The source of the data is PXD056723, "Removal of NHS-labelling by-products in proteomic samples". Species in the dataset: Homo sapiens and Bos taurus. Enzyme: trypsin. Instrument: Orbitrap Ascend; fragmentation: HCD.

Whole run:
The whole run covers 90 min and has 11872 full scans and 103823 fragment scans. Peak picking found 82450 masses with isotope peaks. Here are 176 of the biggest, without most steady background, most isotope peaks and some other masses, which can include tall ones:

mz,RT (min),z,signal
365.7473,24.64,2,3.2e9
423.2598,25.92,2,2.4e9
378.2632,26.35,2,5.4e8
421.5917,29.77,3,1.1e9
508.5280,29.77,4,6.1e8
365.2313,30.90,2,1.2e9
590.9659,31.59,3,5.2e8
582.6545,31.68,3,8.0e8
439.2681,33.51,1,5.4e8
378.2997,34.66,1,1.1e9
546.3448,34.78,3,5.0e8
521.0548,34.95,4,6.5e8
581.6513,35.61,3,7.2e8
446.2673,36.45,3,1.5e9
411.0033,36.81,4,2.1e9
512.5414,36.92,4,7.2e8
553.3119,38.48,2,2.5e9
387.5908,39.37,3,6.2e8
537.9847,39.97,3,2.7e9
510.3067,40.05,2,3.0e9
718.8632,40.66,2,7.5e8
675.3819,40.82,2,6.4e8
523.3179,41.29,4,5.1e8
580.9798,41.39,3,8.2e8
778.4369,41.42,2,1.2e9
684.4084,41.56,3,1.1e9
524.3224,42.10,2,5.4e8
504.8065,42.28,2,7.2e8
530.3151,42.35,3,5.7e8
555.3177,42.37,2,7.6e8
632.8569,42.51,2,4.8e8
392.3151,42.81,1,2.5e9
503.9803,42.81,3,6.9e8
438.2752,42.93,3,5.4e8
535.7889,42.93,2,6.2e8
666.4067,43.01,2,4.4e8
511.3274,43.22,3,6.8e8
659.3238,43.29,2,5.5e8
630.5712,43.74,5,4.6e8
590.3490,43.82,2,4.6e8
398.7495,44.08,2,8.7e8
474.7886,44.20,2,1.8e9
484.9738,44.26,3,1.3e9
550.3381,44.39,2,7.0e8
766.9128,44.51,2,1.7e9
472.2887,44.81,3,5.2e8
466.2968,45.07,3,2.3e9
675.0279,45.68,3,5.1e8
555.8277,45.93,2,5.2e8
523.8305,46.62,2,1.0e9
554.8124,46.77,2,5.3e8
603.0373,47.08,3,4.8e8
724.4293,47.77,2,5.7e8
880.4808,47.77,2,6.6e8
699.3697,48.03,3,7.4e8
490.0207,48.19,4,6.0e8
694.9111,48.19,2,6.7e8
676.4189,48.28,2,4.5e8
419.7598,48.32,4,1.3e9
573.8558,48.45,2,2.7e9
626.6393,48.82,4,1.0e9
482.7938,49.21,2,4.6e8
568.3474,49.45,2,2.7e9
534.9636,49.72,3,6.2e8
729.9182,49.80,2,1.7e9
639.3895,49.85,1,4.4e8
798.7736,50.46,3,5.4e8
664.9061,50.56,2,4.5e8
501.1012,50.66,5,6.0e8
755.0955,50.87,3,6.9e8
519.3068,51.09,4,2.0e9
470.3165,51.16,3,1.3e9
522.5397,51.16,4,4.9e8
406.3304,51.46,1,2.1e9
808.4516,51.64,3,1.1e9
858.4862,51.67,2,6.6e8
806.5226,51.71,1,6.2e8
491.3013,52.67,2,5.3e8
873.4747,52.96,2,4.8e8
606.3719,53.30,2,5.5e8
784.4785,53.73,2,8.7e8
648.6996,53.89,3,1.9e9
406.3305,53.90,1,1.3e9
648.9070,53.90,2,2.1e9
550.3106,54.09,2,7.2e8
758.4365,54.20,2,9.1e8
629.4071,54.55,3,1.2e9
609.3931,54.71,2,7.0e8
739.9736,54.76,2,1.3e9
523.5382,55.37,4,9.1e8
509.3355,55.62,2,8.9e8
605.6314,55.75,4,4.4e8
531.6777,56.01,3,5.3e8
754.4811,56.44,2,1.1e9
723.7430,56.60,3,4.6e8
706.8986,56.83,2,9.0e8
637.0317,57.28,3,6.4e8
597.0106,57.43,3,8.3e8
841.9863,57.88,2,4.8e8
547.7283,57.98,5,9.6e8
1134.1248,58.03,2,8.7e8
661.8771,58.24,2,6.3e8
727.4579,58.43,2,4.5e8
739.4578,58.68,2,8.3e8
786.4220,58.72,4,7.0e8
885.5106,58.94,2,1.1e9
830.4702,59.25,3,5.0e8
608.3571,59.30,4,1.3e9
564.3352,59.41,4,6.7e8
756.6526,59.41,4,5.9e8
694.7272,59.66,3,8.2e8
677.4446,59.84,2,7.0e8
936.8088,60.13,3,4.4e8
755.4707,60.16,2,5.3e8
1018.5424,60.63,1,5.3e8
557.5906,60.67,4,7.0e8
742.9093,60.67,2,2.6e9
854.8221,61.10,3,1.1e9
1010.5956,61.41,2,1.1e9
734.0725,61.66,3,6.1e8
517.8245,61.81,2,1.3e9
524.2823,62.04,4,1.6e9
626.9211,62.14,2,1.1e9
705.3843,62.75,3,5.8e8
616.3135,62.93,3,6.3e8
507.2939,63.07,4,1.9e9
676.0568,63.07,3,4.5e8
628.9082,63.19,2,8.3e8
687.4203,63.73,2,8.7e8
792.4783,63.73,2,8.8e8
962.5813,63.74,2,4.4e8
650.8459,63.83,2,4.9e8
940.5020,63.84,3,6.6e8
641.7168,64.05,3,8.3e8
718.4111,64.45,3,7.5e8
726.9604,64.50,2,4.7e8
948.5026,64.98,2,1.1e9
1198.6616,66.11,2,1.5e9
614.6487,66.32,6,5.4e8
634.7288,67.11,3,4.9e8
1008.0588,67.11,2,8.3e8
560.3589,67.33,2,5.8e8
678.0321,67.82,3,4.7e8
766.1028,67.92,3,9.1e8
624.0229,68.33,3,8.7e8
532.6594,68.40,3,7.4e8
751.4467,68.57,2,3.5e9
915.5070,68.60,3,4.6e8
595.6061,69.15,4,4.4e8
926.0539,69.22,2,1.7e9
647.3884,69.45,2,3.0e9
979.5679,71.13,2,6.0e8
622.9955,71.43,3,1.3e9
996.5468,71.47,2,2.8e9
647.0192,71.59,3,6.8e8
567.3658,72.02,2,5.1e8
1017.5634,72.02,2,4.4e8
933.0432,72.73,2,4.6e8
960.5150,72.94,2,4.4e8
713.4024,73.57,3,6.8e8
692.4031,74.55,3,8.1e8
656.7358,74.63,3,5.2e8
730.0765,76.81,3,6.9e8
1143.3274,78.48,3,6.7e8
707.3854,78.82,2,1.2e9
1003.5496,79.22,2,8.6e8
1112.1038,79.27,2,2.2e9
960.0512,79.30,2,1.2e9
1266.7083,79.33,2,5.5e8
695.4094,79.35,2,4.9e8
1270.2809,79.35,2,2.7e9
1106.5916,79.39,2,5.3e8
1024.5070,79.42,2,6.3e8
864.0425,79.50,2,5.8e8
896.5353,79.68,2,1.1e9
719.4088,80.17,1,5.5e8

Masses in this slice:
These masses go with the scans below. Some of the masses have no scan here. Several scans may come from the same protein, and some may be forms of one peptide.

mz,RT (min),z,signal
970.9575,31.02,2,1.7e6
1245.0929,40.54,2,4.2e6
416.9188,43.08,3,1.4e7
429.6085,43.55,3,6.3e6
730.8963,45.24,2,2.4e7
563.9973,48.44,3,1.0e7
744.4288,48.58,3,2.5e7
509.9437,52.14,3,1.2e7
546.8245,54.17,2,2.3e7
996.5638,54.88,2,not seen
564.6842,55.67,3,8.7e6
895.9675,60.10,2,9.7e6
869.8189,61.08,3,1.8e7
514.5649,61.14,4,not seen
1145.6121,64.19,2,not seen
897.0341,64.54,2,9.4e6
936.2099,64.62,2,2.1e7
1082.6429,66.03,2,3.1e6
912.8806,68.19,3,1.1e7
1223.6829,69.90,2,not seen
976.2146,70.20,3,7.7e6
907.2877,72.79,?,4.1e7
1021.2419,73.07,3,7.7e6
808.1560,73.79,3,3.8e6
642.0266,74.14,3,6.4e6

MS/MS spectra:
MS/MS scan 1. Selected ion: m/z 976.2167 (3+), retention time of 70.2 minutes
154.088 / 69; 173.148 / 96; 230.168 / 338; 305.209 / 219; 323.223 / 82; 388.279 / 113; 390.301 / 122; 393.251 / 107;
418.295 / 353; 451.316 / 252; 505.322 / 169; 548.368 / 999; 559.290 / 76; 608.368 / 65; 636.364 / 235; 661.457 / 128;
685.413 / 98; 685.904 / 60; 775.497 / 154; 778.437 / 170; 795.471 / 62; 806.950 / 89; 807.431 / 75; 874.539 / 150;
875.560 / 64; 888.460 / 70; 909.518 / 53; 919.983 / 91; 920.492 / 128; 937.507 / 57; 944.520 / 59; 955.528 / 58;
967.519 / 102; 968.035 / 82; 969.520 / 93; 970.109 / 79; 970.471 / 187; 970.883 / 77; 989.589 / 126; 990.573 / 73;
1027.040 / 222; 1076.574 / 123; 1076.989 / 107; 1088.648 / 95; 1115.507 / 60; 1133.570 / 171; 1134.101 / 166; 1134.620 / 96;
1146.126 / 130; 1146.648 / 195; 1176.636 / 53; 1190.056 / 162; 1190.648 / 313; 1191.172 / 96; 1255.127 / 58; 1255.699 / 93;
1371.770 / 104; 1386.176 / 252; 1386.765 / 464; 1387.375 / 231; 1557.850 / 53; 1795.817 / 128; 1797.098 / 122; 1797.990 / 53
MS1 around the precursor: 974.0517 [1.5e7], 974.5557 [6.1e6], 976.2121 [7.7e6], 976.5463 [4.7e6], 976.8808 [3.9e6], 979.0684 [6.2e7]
Interpreted peaks: y2 at 548.368, b1 at 418.295, y1 at 451.316, b3 at 636.364, b14++ at 1027.040, whole tag at 305.209, b9++ at 778.437, b2 at 505.322, y4 at 775.497, y16++ at 1146.126, y3 at 661.457, b12++ 13C at 920.492, y6 at 989.589, b15++ at 1076.574, a1 at 390.301, y10 at 1371.770, b7++ at 685.413, y7 at 1088.648, b13++ at 969.520, b12++ at 919.983, b10++ at 806.950, a3 at 608.368, b6 at 937.507, y12 at 1557.850
Shortlist:
1. [TMTpro]-ISMPGFK[TMTpro]GEGPEVDVNLPK[TMTpro], secure, 99%

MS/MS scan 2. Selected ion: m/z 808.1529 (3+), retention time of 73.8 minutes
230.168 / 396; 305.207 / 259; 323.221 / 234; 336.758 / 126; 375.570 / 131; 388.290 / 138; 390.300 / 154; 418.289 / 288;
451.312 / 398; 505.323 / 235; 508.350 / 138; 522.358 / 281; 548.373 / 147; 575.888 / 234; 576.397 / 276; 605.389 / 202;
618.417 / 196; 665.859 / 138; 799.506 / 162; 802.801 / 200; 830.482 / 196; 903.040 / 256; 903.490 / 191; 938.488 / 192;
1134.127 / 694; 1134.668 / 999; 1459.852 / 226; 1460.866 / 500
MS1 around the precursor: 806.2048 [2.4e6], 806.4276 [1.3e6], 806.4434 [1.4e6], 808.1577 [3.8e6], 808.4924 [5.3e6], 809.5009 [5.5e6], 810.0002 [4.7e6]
Interpreted peaks: y1 at 451.312, b1 at 418.289, y11++ at 903.040, b2 at 505.323, y5++ at 575.888, y3 at 605.389, b3 at 618.417, b5 at 830.482, a1 at 390.300, y2 at 548.373
Shortlist:
1. [TMTpro]-ISIPDVDLDLK[TMTpro]GPK[TMTpro], secure, 99%

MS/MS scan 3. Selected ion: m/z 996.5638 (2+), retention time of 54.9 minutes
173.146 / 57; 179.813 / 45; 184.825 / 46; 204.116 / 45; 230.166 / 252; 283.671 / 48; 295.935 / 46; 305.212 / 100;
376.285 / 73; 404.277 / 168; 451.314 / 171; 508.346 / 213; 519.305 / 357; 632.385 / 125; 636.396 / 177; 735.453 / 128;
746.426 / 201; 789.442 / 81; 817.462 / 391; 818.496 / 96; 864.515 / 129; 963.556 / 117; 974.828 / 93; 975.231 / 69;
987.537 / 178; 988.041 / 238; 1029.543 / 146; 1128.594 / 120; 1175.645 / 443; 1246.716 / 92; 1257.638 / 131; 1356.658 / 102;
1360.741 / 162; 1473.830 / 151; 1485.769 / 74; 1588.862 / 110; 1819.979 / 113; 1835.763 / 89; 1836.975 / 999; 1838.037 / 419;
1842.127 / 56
Interpreted peaks: y8 at 1175.645, b5 at 817.462, b2 at 519.305, precursor-NH3++ at 988.041, y2 at 508.346, b4 at 746.426, precursor-H2O++ at 987.537, y3 at 636.396, y1 at 451.314, b1 at 404.277, y10 at 1360.741, y11 at 1473.830, b7 at 1029.543, b9 at 1257.638, y5 at 864.515, y4 at 735.453, b3 at 632.385, b8 at 1128.594, y6 at 963.556, y12 at 1588.862, whole tag at 305.212, y9 at 1246.716, a1 at 376.285
Shortlist:
1. [TMTpro]-VDINAPDVEVQGK[TMTpro], secure, 99%

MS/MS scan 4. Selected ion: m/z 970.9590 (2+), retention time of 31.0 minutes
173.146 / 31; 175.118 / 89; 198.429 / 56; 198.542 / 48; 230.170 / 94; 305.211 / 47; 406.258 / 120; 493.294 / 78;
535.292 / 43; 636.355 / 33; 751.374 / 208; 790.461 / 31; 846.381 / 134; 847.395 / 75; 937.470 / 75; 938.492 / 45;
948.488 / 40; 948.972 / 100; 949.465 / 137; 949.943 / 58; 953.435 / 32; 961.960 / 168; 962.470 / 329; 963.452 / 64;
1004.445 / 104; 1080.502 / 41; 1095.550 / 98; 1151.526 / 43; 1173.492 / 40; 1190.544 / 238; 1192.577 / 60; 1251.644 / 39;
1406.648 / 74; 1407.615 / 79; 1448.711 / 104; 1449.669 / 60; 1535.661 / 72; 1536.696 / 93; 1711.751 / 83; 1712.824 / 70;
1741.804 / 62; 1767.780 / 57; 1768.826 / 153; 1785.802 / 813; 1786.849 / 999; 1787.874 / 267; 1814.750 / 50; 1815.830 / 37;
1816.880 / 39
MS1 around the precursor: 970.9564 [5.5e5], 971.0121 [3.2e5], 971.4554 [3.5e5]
Interpreted peaks: precursor-H2O++ 13C at 962.470, y12 at 1190.544, b4 at 751.374, precursor-H2O++ at 961.960, y8 at 846.381, b1 at 406.258, y10 at 1004.445, b8 at 1095.550, y1 at 175.118, b6 at 937.470, y14 at 1406.648, y15 at 1535.661, b9 at 1192.577, whole tag at 305.211, b2 at 535.292, b3 at 636.355
Shortlist:
1. [TMTpro]-TETDSVGTPQSNGGMR, probable, 90%

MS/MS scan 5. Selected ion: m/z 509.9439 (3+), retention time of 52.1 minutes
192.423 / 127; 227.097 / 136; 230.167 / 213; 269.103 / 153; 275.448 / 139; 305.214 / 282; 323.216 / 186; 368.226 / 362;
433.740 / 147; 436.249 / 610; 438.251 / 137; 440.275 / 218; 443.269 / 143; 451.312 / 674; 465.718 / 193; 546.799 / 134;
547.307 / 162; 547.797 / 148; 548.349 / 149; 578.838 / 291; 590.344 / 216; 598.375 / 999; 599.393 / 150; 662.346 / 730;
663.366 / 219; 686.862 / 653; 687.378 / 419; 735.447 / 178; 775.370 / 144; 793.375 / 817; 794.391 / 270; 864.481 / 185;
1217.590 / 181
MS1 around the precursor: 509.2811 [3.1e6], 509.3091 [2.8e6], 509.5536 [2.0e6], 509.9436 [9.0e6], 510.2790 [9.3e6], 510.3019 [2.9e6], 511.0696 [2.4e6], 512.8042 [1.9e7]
Interpreted peaks: y2 at 598.375, b4 at 793.375, b3 at 662.346, y1 at 451.312, b1 at 436.249, y3++ at 368.226, b5++ at 465.718, y3 at 735.447, y4++ at 433.740, b4-H2O at 775.370, y6++ at 546.799
Shortlist:
1. [TMTpro]-MPEMHFK[TMTpro], secure, 98%

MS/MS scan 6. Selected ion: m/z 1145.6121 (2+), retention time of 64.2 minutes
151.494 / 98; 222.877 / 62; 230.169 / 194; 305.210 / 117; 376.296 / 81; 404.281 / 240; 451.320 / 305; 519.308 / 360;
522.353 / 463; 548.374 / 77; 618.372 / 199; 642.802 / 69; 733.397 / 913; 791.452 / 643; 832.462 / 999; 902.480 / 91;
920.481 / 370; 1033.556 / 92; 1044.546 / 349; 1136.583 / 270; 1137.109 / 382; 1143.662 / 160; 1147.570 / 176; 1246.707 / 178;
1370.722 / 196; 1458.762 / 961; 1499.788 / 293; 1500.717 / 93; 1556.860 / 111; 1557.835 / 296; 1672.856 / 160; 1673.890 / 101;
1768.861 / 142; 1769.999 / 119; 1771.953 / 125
Interpreted peaks: b5 at 832.462, y11 at 1458.762, b4 at 733.397, y5 at 791.452, y2 at 522.353, precursor-NH3++ at 1137.109, y6 at 920.481, b2 at 519.308, b7 at 1044.546, y1 at 451.320, y12 at 1557.835, b11 at 1499.788, b1 at 404.281, b3 at 618.372, b10 at 1370.722, y9 at 1246.707, y13 at 1672.856, b14 at 1768.861, y14 at 1771.953, whole tag at 305.210, y7 at 1033.556, y6-H2O at 902.480
Shortlist:
1. [TMTpro]-VDVDVPDVNIEGPDAK[TMTpro], secure, 99%

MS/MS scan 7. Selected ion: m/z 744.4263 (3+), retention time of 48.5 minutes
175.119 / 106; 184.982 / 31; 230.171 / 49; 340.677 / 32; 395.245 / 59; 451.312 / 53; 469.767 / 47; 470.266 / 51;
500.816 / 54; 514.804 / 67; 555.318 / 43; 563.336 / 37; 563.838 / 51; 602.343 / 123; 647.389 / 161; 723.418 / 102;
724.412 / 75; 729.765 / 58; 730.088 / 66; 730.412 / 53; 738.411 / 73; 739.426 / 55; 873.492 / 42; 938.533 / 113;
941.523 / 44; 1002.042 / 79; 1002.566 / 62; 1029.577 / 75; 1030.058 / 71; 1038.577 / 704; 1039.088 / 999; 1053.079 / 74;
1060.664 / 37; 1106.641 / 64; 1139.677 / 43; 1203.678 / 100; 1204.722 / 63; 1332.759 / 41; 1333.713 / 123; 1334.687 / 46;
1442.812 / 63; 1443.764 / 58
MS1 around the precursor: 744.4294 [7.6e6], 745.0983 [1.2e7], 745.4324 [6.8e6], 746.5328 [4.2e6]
Interpreted peaks: b10++ at 647.389, y12++ at 602.343, y9 at 938.533, y1 at 175.119, y12 at 1203.678, b12++ at 724.412, b7++ at 514.804, y11 at 1106.641, y15 at 1442.812, b9-H2O at 1204.722, b4++ at 395.245, b8++ 13C at 563.838, y9++ 13C at 470.266, y9++ at 469.767, b8++ at 563.336
Shortlist:
1. [TMTpro]-LQSRPAAPPAPGPGQLTLR, probable, 90%

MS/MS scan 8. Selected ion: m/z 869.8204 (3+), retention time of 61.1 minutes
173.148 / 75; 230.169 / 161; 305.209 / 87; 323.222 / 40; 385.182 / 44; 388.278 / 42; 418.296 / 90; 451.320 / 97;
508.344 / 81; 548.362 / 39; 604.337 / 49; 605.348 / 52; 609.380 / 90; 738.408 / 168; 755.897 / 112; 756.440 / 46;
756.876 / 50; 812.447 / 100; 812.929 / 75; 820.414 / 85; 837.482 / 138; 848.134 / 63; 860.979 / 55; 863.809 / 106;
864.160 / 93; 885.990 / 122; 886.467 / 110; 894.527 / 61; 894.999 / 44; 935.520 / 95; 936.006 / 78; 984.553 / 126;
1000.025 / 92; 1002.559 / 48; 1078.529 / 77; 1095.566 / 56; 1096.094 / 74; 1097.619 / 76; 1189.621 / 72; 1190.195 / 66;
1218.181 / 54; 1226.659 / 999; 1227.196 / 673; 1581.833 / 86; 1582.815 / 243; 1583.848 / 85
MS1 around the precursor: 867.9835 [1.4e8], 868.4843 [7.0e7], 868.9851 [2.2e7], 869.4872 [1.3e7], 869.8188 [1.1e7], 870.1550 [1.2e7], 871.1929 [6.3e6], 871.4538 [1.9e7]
Interpreted peaks: y6 at 984.553, b10++ at 885.990, precursor-H2O+++ at 863.809, b9++ at 812.447, y1 at 451.320, b11++ at 935.520, precursor-NH3+++ at 864.160, b1 at 418.296, y3 at 609.380, y2 at 508.344, b7 at 1078.529, y10++ at 894.527, y12++ at 1002.559
Shortlist:
1. [TMTpro]-LGETDEEK[TMTpro]LFVETGK[TMTpro], secure, 99%

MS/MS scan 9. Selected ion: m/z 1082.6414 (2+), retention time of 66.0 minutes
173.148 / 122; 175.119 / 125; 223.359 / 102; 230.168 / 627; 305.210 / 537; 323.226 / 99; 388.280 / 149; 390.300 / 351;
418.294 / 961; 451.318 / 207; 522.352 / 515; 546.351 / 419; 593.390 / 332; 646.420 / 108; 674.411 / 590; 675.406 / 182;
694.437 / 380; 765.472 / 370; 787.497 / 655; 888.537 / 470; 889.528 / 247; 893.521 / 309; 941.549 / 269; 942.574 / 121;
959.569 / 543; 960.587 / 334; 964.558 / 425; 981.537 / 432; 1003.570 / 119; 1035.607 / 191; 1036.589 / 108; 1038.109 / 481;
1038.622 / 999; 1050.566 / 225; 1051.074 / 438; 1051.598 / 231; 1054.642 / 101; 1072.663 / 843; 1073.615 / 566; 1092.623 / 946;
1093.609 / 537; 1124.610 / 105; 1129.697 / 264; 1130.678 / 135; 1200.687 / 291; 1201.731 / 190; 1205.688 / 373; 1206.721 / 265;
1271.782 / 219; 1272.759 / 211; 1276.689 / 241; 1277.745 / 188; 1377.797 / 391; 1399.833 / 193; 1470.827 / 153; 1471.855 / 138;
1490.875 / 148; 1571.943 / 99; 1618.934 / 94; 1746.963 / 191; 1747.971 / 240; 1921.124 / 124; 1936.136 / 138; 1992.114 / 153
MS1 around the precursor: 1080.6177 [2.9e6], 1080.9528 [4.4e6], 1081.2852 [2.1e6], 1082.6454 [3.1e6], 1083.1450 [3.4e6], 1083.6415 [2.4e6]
Interpreted peaks: b1 at 418.294, y9 at 1092.623, b7 at 1072.663, b4 at 787.497, b3 at 674.411, b6 at 959.569, whole tag at 305.210, y2 at 522.352, b15++ at 1038.109, b5 at 888.537, y7 at 964.558, b2 at 546.351, y12 at 1377.797, y4 at 694.437, y10 at 1205.688, y5 at 765.472, a1 at 390.300, y3 at 593.390, y6 at 893.521, b6-H2O at 941.549, b8 at 1129.697, y15 13C at 1747.971, b10 at 1271.782, b11 at 1399.833, y15 at 1746.963, y8 at 1035.607, b12 at 1470.827, y13 at 1490.875, a3 at 646.420, b7-H2O at 1054.642, y14 at 1618.934
Shortlist:
1. [TMTpro]-IQQLTALGAAQATAK[TMTpro]A, secure, 99%

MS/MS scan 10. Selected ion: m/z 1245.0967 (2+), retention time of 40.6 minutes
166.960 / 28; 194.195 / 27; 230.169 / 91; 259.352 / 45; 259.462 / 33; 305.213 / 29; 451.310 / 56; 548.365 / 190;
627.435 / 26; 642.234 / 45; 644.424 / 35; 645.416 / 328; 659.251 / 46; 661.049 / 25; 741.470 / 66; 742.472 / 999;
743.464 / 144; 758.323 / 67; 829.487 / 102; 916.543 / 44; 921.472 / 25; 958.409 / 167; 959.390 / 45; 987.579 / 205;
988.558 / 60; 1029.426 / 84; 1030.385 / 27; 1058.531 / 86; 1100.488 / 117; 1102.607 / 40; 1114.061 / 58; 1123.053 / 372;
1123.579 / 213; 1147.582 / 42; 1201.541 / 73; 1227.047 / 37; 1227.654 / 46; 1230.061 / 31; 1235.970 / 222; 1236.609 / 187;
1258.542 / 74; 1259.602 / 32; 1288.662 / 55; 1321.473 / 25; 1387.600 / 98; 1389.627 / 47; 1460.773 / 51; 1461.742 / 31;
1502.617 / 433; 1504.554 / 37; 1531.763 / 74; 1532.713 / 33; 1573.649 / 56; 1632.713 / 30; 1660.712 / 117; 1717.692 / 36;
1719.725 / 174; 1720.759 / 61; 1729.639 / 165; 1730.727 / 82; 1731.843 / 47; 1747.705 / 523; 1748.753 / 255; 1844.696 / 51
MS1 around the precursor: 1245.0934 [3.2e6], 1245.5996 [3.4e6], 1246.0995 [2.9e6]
Interpreted peaks: y4 at 742.472, b17 at 1747.705, b14 at 1502.617, y19++ at 1123.053, y3 at 645.416, y7 at 987.579, y2 at 548.365, precursor-NH3++ at 1236.609, a17 at 1719.725, b8 at 958.409, b10 at 1100.488, b16 at 1660.712, b13 at 1387.600, y18++ at 1058.531, b9 at 1029.426, b17-NH3 at 1730.727, b12 at 1258.542, y13 at 1531.763, b11 at 1201.541, b6 at 758.323, y19-H2O++ at 1114.061, y1 at 451.310, b15 at 1573.649, y10 at 1288.662, y12 at 1460.773, y15 at 1731.843, b5 at 659.251, b5-NH3 at 642.234, y6 at 916.543, y8 at 1102.607, whole tag at 305.213
Shortlist:
1. [Acetyl]-SDEREVAEAATGEDASSPPPK[TMTpro], secure, 99%

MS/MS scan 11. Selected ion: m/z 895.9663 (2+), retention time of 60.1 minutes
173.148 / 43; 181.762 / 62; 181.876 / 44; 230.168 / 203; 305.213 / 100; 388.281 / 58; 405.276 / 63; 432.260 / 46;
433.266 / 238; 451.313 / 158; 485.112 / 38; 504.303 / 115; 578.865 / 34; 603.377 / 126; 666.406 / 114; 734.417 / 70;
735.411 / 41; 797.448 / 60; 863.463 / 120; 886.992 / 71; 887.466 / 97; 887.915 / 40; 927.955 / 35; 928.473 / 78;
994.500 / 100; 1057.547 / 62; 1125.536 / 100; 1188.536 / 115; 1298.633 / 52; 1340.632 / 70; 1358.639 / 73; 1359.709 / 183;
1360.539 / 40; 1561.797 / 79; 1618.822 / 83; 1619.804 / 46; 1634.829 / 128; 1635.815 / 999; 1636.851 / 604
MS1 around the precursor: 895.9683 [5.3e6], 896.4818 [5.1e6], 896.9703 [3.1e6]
Interpreted peaks: b1 at 433.266, y1 at 451.313, b3 at 603.377, b5 at 863.463, b2 at 504.303, y3 at 666.406, b7 at 1125.536, whole tag at 305.213, b6 at 994.500, precursor-NH3++ at 887.466, y5 at 928.473, b9 at 1340.632, b4 at 734.417, a1 at 405.276, y6 at 1057.547, y4 at 797.448
Shortlist:
1. [TMTpro]-QAVMEMMSQK[TMTpro], secure, 99%

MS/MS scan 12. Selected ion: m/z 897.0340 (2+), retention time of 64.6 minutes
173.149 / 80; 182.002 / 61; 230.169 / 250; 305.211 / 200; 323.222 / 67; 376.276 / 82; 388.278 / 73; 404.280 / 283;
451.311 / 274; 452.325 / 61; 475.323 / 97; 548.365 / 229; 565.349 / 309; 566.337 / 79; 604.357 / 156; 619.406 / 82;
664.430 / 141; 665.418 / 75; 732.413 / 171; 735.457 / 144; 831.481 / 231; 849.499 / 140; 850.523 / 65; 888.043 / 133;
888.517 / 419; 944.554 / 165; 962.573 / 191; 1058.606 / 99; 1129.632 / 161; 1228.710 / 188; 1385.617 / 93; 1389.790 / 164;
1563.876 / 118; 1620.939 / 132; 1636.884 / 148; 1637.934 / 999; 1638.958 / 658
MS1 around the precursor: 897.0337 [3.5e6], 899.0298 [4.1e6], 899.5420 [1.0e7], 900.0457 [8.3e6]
Interpreted peaks: precursor-NH3++ at 888.517, b1 at 404.280, y1 at 451.311, b5 at 831.481, whole tag at 305.211, b9 at 1228.710, b4 at 732.413, b6 at 944.554, y10 at 1389.790, b8 at 1129.632, b3 at 604.357, y4 at 735.457, y3 at 664.430, y5 at 849.499, b7 at 1058.606
Shortlist:
1. [TMTpro]-VAEQVLNAVNK[TMTpro], secure, 99%

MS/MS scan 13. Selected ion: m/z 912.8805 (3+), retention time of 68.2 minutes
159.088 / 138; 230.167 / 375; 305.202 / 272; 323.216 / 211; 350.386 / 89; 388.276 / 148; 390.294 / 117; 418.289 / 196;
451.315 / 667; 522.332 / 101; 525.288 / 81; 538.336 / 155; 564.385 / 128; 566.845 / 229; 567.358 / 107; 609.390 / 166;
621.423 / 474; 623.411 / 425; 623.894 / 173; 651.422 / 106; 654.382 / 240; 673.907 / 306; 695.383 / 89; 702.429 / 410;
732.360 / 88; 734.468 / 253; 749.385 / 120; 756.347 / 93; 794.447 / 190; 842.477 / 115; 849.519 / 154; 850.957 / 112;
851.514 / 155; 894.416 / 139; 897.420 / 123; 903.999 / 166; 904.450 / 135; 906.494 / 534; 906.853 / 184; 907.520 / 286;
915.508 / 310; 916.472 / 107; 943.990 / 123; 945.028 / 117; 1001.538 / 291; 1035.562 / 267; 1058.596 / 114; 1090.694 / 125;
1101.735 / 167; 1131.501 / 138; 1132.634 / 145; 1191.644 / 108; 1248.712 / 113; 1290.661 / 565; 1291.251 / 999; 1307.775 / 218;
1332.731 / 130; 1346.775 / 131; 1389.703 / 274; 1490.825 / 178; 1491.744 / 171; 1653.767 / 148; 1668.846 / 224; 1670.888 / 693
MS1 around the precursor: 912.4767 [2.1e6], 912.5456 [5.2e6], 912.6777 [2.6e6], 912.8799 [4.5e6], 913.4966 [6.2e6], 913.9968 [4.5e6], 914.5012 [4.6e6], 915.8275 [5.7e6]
Interpreted peaks: y1 at 451.315, y15-NH3++ at 906.494, y3 at 621.423, b6++ at 623.411, y12 at 1490.825
Shortlist:
1. [TMTpro]-LK[TMTpro]GPQITGPSLEGDLGLK[TMTpro] with an M+1 precursor, outside chance, 25%
2. another sequence or form, favoured, 75%

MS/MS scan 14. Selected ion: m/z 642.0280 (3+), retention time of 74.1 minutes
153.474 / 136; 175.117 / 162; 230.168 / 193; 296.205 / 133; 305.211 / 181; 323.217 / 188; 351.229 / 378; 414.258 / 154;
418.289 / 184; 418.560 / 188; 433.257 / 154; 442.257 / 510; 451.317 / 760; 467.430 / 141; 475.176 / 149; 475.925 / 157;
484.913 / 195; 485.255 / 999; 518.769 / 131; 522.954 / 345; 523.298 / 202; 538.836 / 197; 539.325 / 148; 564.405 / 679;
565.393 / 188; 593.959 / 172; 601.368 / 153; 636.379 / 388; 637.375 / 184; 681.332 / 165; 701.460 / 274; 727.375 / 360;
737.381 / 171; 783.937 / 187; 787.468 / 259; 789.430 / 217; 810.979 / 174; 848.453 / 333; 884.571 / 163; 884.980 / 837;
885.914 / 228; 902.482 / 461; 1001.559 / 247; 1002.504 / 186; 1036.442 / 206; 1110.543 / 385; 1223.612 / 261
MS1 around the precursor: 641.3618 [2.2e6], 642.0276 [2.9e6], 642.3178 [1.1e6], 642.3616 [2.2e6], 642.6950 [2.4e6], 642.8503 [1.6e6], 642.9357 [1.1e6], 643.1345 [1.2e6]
Interpreted peaks: y1 at 451.317, y2 at 564.405, b3 at 636.379, b7 at 1110.543, y3++ at 351.229, b5 at 848.453, y3 at 701.460, b8 at 1223.612, whole tag at 305.211, b10++ at 737.381, internal PDFD at 475.176
Shortlist:
1. [TMTpro]-ISMPDFDLHLK[TMTpro], secure, 99%

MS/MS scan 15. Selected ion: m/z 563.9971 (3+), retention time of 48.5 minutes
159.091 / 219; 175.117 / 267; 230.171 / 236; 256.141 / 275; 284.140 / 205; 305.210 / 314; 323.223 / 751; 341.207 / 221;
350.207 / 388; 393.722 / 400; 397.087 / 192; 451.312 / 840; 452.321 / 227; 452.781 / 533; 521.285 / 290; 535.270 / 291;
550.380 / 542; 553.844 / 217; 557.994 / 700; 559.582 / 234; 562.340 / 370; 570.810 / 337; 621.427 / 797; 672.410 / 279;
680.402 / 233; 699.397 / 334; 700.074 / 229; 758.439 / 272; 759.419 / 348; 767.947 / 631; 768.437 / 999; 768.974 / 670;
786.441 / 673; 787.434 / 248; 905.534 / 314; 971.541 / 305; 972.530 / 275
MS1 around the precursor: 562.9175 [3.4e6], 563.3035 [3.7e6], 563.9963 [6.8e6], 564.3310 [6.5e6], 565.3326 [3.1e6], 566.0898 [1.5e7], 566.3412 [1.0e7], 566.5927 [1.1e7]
Interpreted peaks: b5-H2O at 768.437, y1 at 451.312, y3 at 621.427, precursor-H2O+++ at 557.994, b5 at 786.441, y2 at 550.380, y5++ at 452.781, b5++ at 393.722, b4++ at 350.207, b3 at 562.340, b8++ at 570.810, b4 at 699.397, whole tag at 305.210, internal PW-CO at 256.141, a5 at 758.439, b4-H2O++ at 341.207, W immonium at 159.091, internal PW at 284.140
Shortlist:
1. [TMTpro]-GLSHSPWAVK[TMTpro], secure, 99%

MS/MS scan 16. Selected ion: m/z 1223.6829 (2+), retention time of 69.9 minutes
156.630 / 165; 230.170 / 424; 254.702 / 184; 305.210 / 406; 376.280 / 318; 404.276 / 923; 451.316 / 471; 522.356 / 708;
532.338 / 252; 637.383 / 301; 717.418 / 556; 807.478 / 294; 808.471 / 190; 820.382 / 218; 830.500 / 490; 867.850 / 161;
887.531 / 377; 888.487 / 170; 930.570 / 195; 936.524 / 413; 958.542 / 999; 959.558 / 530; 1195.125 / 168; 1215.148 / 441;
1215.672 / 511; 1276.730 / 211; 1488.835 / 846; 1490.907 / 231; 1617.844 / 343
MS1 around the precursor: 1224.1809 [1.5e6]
Interpreted peaks: b7 at 958.542, b1 at 404.276, y11 at 1488.835, y2 at 522.356, b4 at 717.418, b5 at 830.500, y1 at 451.316, precursor-NH3++ at 1215.148, y6 at 936.524, whole tag at 305.210, b6 at 887.531, a1 at 376.280, y3 at 637.383, y5 at 807.478, b2 at 532.338, y9 at 1276.730
Shortlist:
1. [TMTpro]-VQANLGAPDINIEGLDAK[TMTpro], secure, 99%

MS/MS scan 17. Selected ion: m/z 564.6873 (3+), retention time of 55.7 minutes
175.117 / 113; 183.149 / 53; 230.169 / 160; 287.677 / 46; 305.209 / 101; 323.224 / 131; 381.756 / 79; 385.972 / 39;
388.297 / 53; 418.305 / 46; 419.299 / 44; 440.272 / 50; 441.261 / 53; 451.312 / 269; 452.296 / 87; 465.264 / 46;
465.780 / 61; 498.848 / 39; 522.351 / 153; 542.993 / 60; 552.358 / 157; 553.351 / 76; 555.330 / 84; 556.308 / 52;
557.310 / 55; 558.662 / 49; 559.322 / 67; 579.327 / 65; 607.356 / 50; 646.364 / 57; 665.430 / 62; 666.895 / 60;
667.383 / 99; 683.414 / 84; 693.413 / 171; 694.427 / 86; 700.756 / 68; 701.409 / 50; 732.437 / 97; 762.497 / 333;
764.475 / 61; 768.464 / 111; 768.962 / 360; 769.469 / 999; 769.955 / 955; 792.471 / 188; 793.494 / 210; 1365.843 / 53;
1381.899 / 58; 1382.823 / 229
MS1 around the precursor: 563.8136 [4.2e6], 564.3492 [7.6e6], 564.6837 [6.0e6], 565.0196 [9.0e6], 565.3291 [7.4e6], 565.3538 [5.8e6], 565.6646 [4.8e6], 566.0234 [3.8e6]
Interpreted peaks: y4 at 762.497, y1 at 451.312, b3 at 693.413, y2 at 552.358, whole tag at 305.209, y7-NH3++ at 555.330
Shortlist:
1. [TMTpro]-FIQVHPITK[TMTpro] with an M+1 precursor, favoured, 65%
2. another sequence or form, outside chance, 35%

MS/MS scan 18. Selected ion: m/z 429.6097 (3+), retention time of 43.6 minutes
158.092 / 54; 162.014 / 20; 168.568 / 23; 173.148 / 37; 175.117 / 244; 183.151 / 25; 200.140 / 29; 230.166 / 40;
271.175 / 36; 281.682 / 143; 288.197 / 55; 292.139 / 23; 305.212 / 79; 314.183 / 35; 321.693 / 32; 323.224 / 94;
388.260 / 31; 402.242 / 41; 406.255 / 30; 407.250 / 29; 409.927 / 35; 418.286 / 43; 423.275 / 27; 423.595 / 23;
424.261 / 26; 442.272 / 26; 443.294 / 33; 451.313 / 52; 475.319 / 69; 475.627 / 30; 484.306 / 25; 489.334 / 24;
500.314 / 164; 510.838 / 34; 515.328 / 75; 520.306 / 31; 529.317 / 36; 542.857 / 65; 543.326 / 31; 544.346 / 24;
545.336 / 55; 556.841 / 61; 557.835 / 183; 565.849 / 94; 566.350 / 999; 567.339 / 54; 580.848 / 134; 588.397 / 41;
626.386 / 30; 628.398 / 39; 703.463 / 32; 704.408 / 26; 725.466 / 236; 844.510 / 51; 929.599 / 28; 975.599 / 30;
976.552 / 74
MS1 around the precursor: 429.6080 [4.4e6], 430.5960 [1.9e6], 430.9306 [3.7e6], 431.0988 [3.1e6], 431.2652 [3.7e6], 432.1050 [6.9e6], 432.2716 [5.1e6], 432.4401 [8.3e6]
Interpreted peaks: y1 at 175.117, y6 at 725.466, b6++ at 500.314, b2++ at 281.682, whole tag at 305.212, y4 at 515.328, y2 at 288.197, b2-NH3 at 545.336, y1-NH3 at 158.092, y3 at 402.242, y5 at 628.398, y2-NH3 at 271.175, b5++ at 443.294, b3-NH3++ at 321.693, b1 at 406.255, b2-H2O at 544.346
Shortlist:
1. [TMTpro]-TRPLLNIR, secure, 99%

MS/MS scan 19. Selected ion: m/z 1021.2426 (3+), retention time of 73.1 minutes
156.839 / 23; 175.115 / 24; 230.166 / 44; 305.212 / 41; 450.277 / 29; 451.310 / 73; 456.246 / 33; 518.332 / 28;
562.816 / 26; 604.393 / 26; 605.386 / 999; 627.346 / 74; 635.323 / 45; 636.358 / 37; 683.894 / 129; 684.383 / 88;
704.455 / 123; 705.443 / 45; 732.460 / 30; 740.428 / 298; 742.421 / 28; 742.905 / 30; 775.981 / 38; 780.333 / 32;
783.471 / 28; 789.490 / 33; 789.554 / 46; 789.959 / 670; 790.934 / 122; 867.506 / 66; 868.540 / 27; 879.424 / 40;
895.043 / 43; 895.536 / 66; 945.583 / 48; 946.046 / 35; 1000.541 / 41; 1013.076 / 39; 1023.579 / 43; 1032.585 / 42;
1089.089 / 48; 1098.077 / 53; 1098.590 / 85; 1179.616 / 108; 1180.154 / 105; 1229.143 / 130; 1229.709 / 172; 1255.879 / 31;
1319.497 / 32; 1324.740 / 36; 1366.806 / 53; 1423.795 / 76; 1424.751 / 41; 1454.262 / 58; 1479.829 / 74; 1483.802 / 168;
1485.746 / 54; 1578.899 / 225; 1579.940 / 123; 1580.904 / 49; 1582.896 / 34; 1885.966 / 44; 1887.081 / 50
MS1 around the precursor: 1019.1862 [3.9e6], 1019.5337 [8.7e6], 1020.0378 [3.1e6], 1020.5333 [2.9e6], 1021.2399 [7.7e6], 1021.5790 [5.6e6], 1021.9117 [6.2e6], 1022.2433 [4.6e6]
Interpreted peaks: y3 at 605.386, b9++ at 789.959, b8++ at 740.428, b9 at 1578.899, y11 at 1483.802, b7++ at 683.894, y4 at 704.455, b16++ at 1179.616, b6++ at 627.346, b8 at 1479.829, y1 at 451.310, y5 at 867.506, b15-H2O++ at 1089.089, b3 at 635.323, b11++ at 895.043, b14-H2O++ at 1023.579, b14++ at 1032.585, whole tag at 305.212, y12 at 1582.896, y11++ at 742.421, b5++ at 562.816
Shortlist:
1. [TMTpro]-SNEGK[TMTpro]ELLVPLTSSMYVPGK[TMTpro], probable, 90%

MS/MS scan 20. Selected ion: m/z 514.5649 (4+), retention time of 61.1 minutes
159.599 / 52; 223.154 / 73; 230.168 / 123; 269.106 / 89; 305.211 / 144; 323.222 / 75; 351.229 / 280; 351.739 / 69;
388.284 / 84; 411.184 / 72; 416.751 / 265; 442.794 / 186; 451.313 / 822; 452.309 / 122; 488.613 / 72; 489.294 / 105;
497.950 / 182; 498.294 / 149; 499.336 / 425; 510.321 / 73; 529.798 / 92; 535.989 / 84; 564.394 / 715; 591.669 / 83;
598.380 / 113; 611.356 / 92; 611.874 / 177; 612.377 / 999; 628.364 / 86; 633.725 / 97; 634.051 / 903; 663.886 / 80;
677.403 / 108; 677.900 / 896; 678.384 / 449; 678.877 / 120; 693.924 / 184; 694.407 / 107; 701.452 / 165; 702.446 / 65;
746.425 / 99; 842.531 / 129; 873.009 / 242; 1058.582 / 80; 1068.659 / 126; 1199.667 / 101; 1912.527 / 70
Interpreted peaks: b5++ at 612.377, b6++ at 677.900, y1 at 451.313, y2 at 564.394, b3++ at 499.336, y3++ at 351.229, y4++ at 416.751, b2++ at 442.794, b7+++ at 497.950, y3 at 701.452, whole tag at 305.211, b7++ at 746.425, y6++ at 529.798, y6 at 1058.582
Shortlist:
1. [TMTpro]-FK[TMTpro]IPEMHLK[TMTpro], secure, 99%

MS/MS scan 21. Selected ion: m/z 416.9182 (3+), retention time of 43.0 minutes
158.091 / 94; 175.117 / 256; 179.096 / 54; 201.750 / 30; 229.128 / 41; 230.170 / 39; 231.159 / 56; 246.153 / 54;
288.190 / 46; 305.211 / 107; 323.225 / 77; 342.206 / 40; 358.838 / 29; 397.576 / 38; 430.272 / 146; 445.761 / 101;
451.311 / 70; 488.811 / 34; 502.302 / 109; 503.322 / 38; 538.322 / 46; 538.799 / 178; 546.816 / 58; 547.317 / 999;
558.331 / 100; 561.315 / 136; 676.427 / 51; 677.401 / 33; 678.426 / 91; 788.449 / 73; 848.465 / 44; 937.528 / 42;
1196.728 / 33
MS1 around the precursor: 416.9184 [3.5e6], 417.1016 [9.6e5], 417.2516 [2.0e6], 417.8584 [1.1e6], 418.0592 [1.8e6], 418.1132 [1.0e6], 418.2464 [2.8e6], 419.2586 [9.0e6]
Interpreted peaks: y1 at 175.117, y4 at 430.272, y5 at 561.315, b6++ at 502.302, whole tag at 305.211, b5++ at 445.761, b2-NH3 at 558.331, y1-NH3 at 158.091, y7 at 788.449, b1++ at 231.159, y2 at 246.153, y2-NH3 at 229.128, y3-NH3 at 342.206
Shortlist:
1. [TMTpro]-RNLMALAR, secure, 99%

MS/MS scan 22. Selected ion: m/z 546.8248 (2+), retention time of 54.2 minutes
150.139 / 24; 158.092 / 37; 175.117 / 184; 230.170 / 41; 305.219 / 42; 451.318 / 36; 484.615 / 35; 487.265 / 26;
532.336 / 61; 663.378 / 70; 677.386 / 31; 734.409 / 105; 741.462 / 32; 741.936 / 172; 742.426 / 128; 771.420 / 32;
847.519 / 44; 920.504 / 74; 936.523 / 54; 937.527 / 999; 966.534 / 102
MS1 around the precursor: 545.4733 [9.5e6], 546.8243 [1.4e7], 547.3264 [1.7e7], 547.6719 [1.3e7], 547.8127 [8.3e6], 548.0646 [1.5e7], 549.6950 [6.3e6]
Interpreted peaks: y1 at 175.117, b4 at 734.409, b3 at 663.378, b2 at 532.336, y1-NH3 at 158.092
Shortlist:
1. [TMTpro]-NLMALAR, secure, 98%

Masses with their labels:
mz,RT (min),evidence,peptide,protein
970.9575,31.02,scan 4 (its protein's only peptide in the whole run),[TMTpro]-TETDSVGTPQSNGGMR,RACGAP1 (rests on one peptide)
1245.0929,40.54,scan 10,[Acetyl]-SDEREVAEAATGEDASSPPPK[TMTpro],VAT1
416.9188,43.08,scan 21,[TMTpro]-RNLMALAR,VAT1
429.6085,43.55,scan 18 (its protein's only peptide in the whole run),[TMTpro]-TRPLLNIR,BMI1 (rests on one peptide)
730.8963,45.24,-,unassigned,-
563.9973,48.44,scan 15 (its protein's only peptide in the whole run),[TMTpro]-GLSHSPWAVK[TMTpro],PBK (rests on one peptide)
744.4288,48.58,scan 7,[TMTpro]-LQSRPAAPPAPGPGQLTLR,VAT1
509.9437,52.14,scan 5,[TMTpro]-MPEMHFK[TMTpro],AHNAK
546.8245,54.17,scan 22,[TMTpro]-NLMALAR,VAT1
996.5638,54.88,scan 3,[TMTpro]-VDINAPDVEVQGK[TMTpro],AHNAK
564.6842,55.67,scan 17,[TMTpro]-FIQVHPITK[TMTpro] with an M+1 precursor (uncertain),"RBM12, if the peptide is right"
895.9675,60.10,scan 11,[TMTpro]-QAVMEMMSQK[TMTpro],PFDN5
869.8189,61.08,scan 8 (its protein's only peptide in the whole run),[TMTpro]-LGETDEEK[TMTpro]LFVETGK[TMTpro],MRPS23 (rests on one peptide)
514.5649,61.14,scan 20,[TMTpro]-FK[TMTpro]IPEMHLK[TMTpro],AHNAK
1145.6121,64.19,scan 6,[TMTpro]-VDVDVPDVNIEGPDAK[TMTpro],AHNAK
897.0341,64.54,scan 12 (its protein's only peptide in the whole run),[TMTpro]-VAEQVLNAVNK[TMTpro],SCPEP1 (rests on one peptide)
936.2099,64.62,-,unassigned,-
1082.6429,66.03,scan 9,[TMTpro]-IQQLTALGAAQATAK[TMTpro]A,PFDN5
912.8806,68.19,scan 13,[TMTpro]-LK[TMTpro]GPQITGPSLEGDLGLK[TMTpro] with an M+1 precursor (only a guess),"AHNAK, if the peptide is right"
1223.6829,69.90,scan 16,[TMTpro]-VQANLGAPDINIEGLDAK[TMTpro],AHNAK
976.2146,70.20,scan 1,[TMTpro]-ISMPGFK[TMTpro]GEGPEVDVNLPK[TMTpro],AHNAK
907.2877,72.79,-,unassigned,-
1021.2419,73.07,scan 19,[TMTpro]-SNEGK[TMTpro]ELLVPLTSSMYVPGK[TMTpro],PFDN5
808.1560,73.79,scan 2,[TMTpro]-ISIPDVDLDLK[TMTpro]GPK[TMTpro],AHNAK
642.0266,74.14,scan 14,[TMTpro]-ISMPDFDLHLK[TMTpro],AHNAK

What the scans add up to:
- Scans 1, 2, 3, 5, 6, 14, 16 and 20: 8 peptides of Neuroblast differentiation-associated protein AHNAK (AHNAK, Q09666). These scans cover residues 1185-1191, 2579-2589, 3158-3176, 3186-3201, 3385-3397, 3733-3741, 4849-4862 and 5164-5181 of its 5890 residues. Scan 13 may belong here too.
- Scans 7, 10, 21 and 22: 4 peptides of Synaptic vesicle membrane protein VAT-1 homolog (VAT1, Q99536). These scans cover residues 2-22, 64-82 and 296-303 of its 393 residues.
- Scans 9, 11 and 19: 3 peptides of Prefoldin subunit 5 (PFDN5, Q99471). These scans cover residues 56-75 and 129-154 of its 154 residues.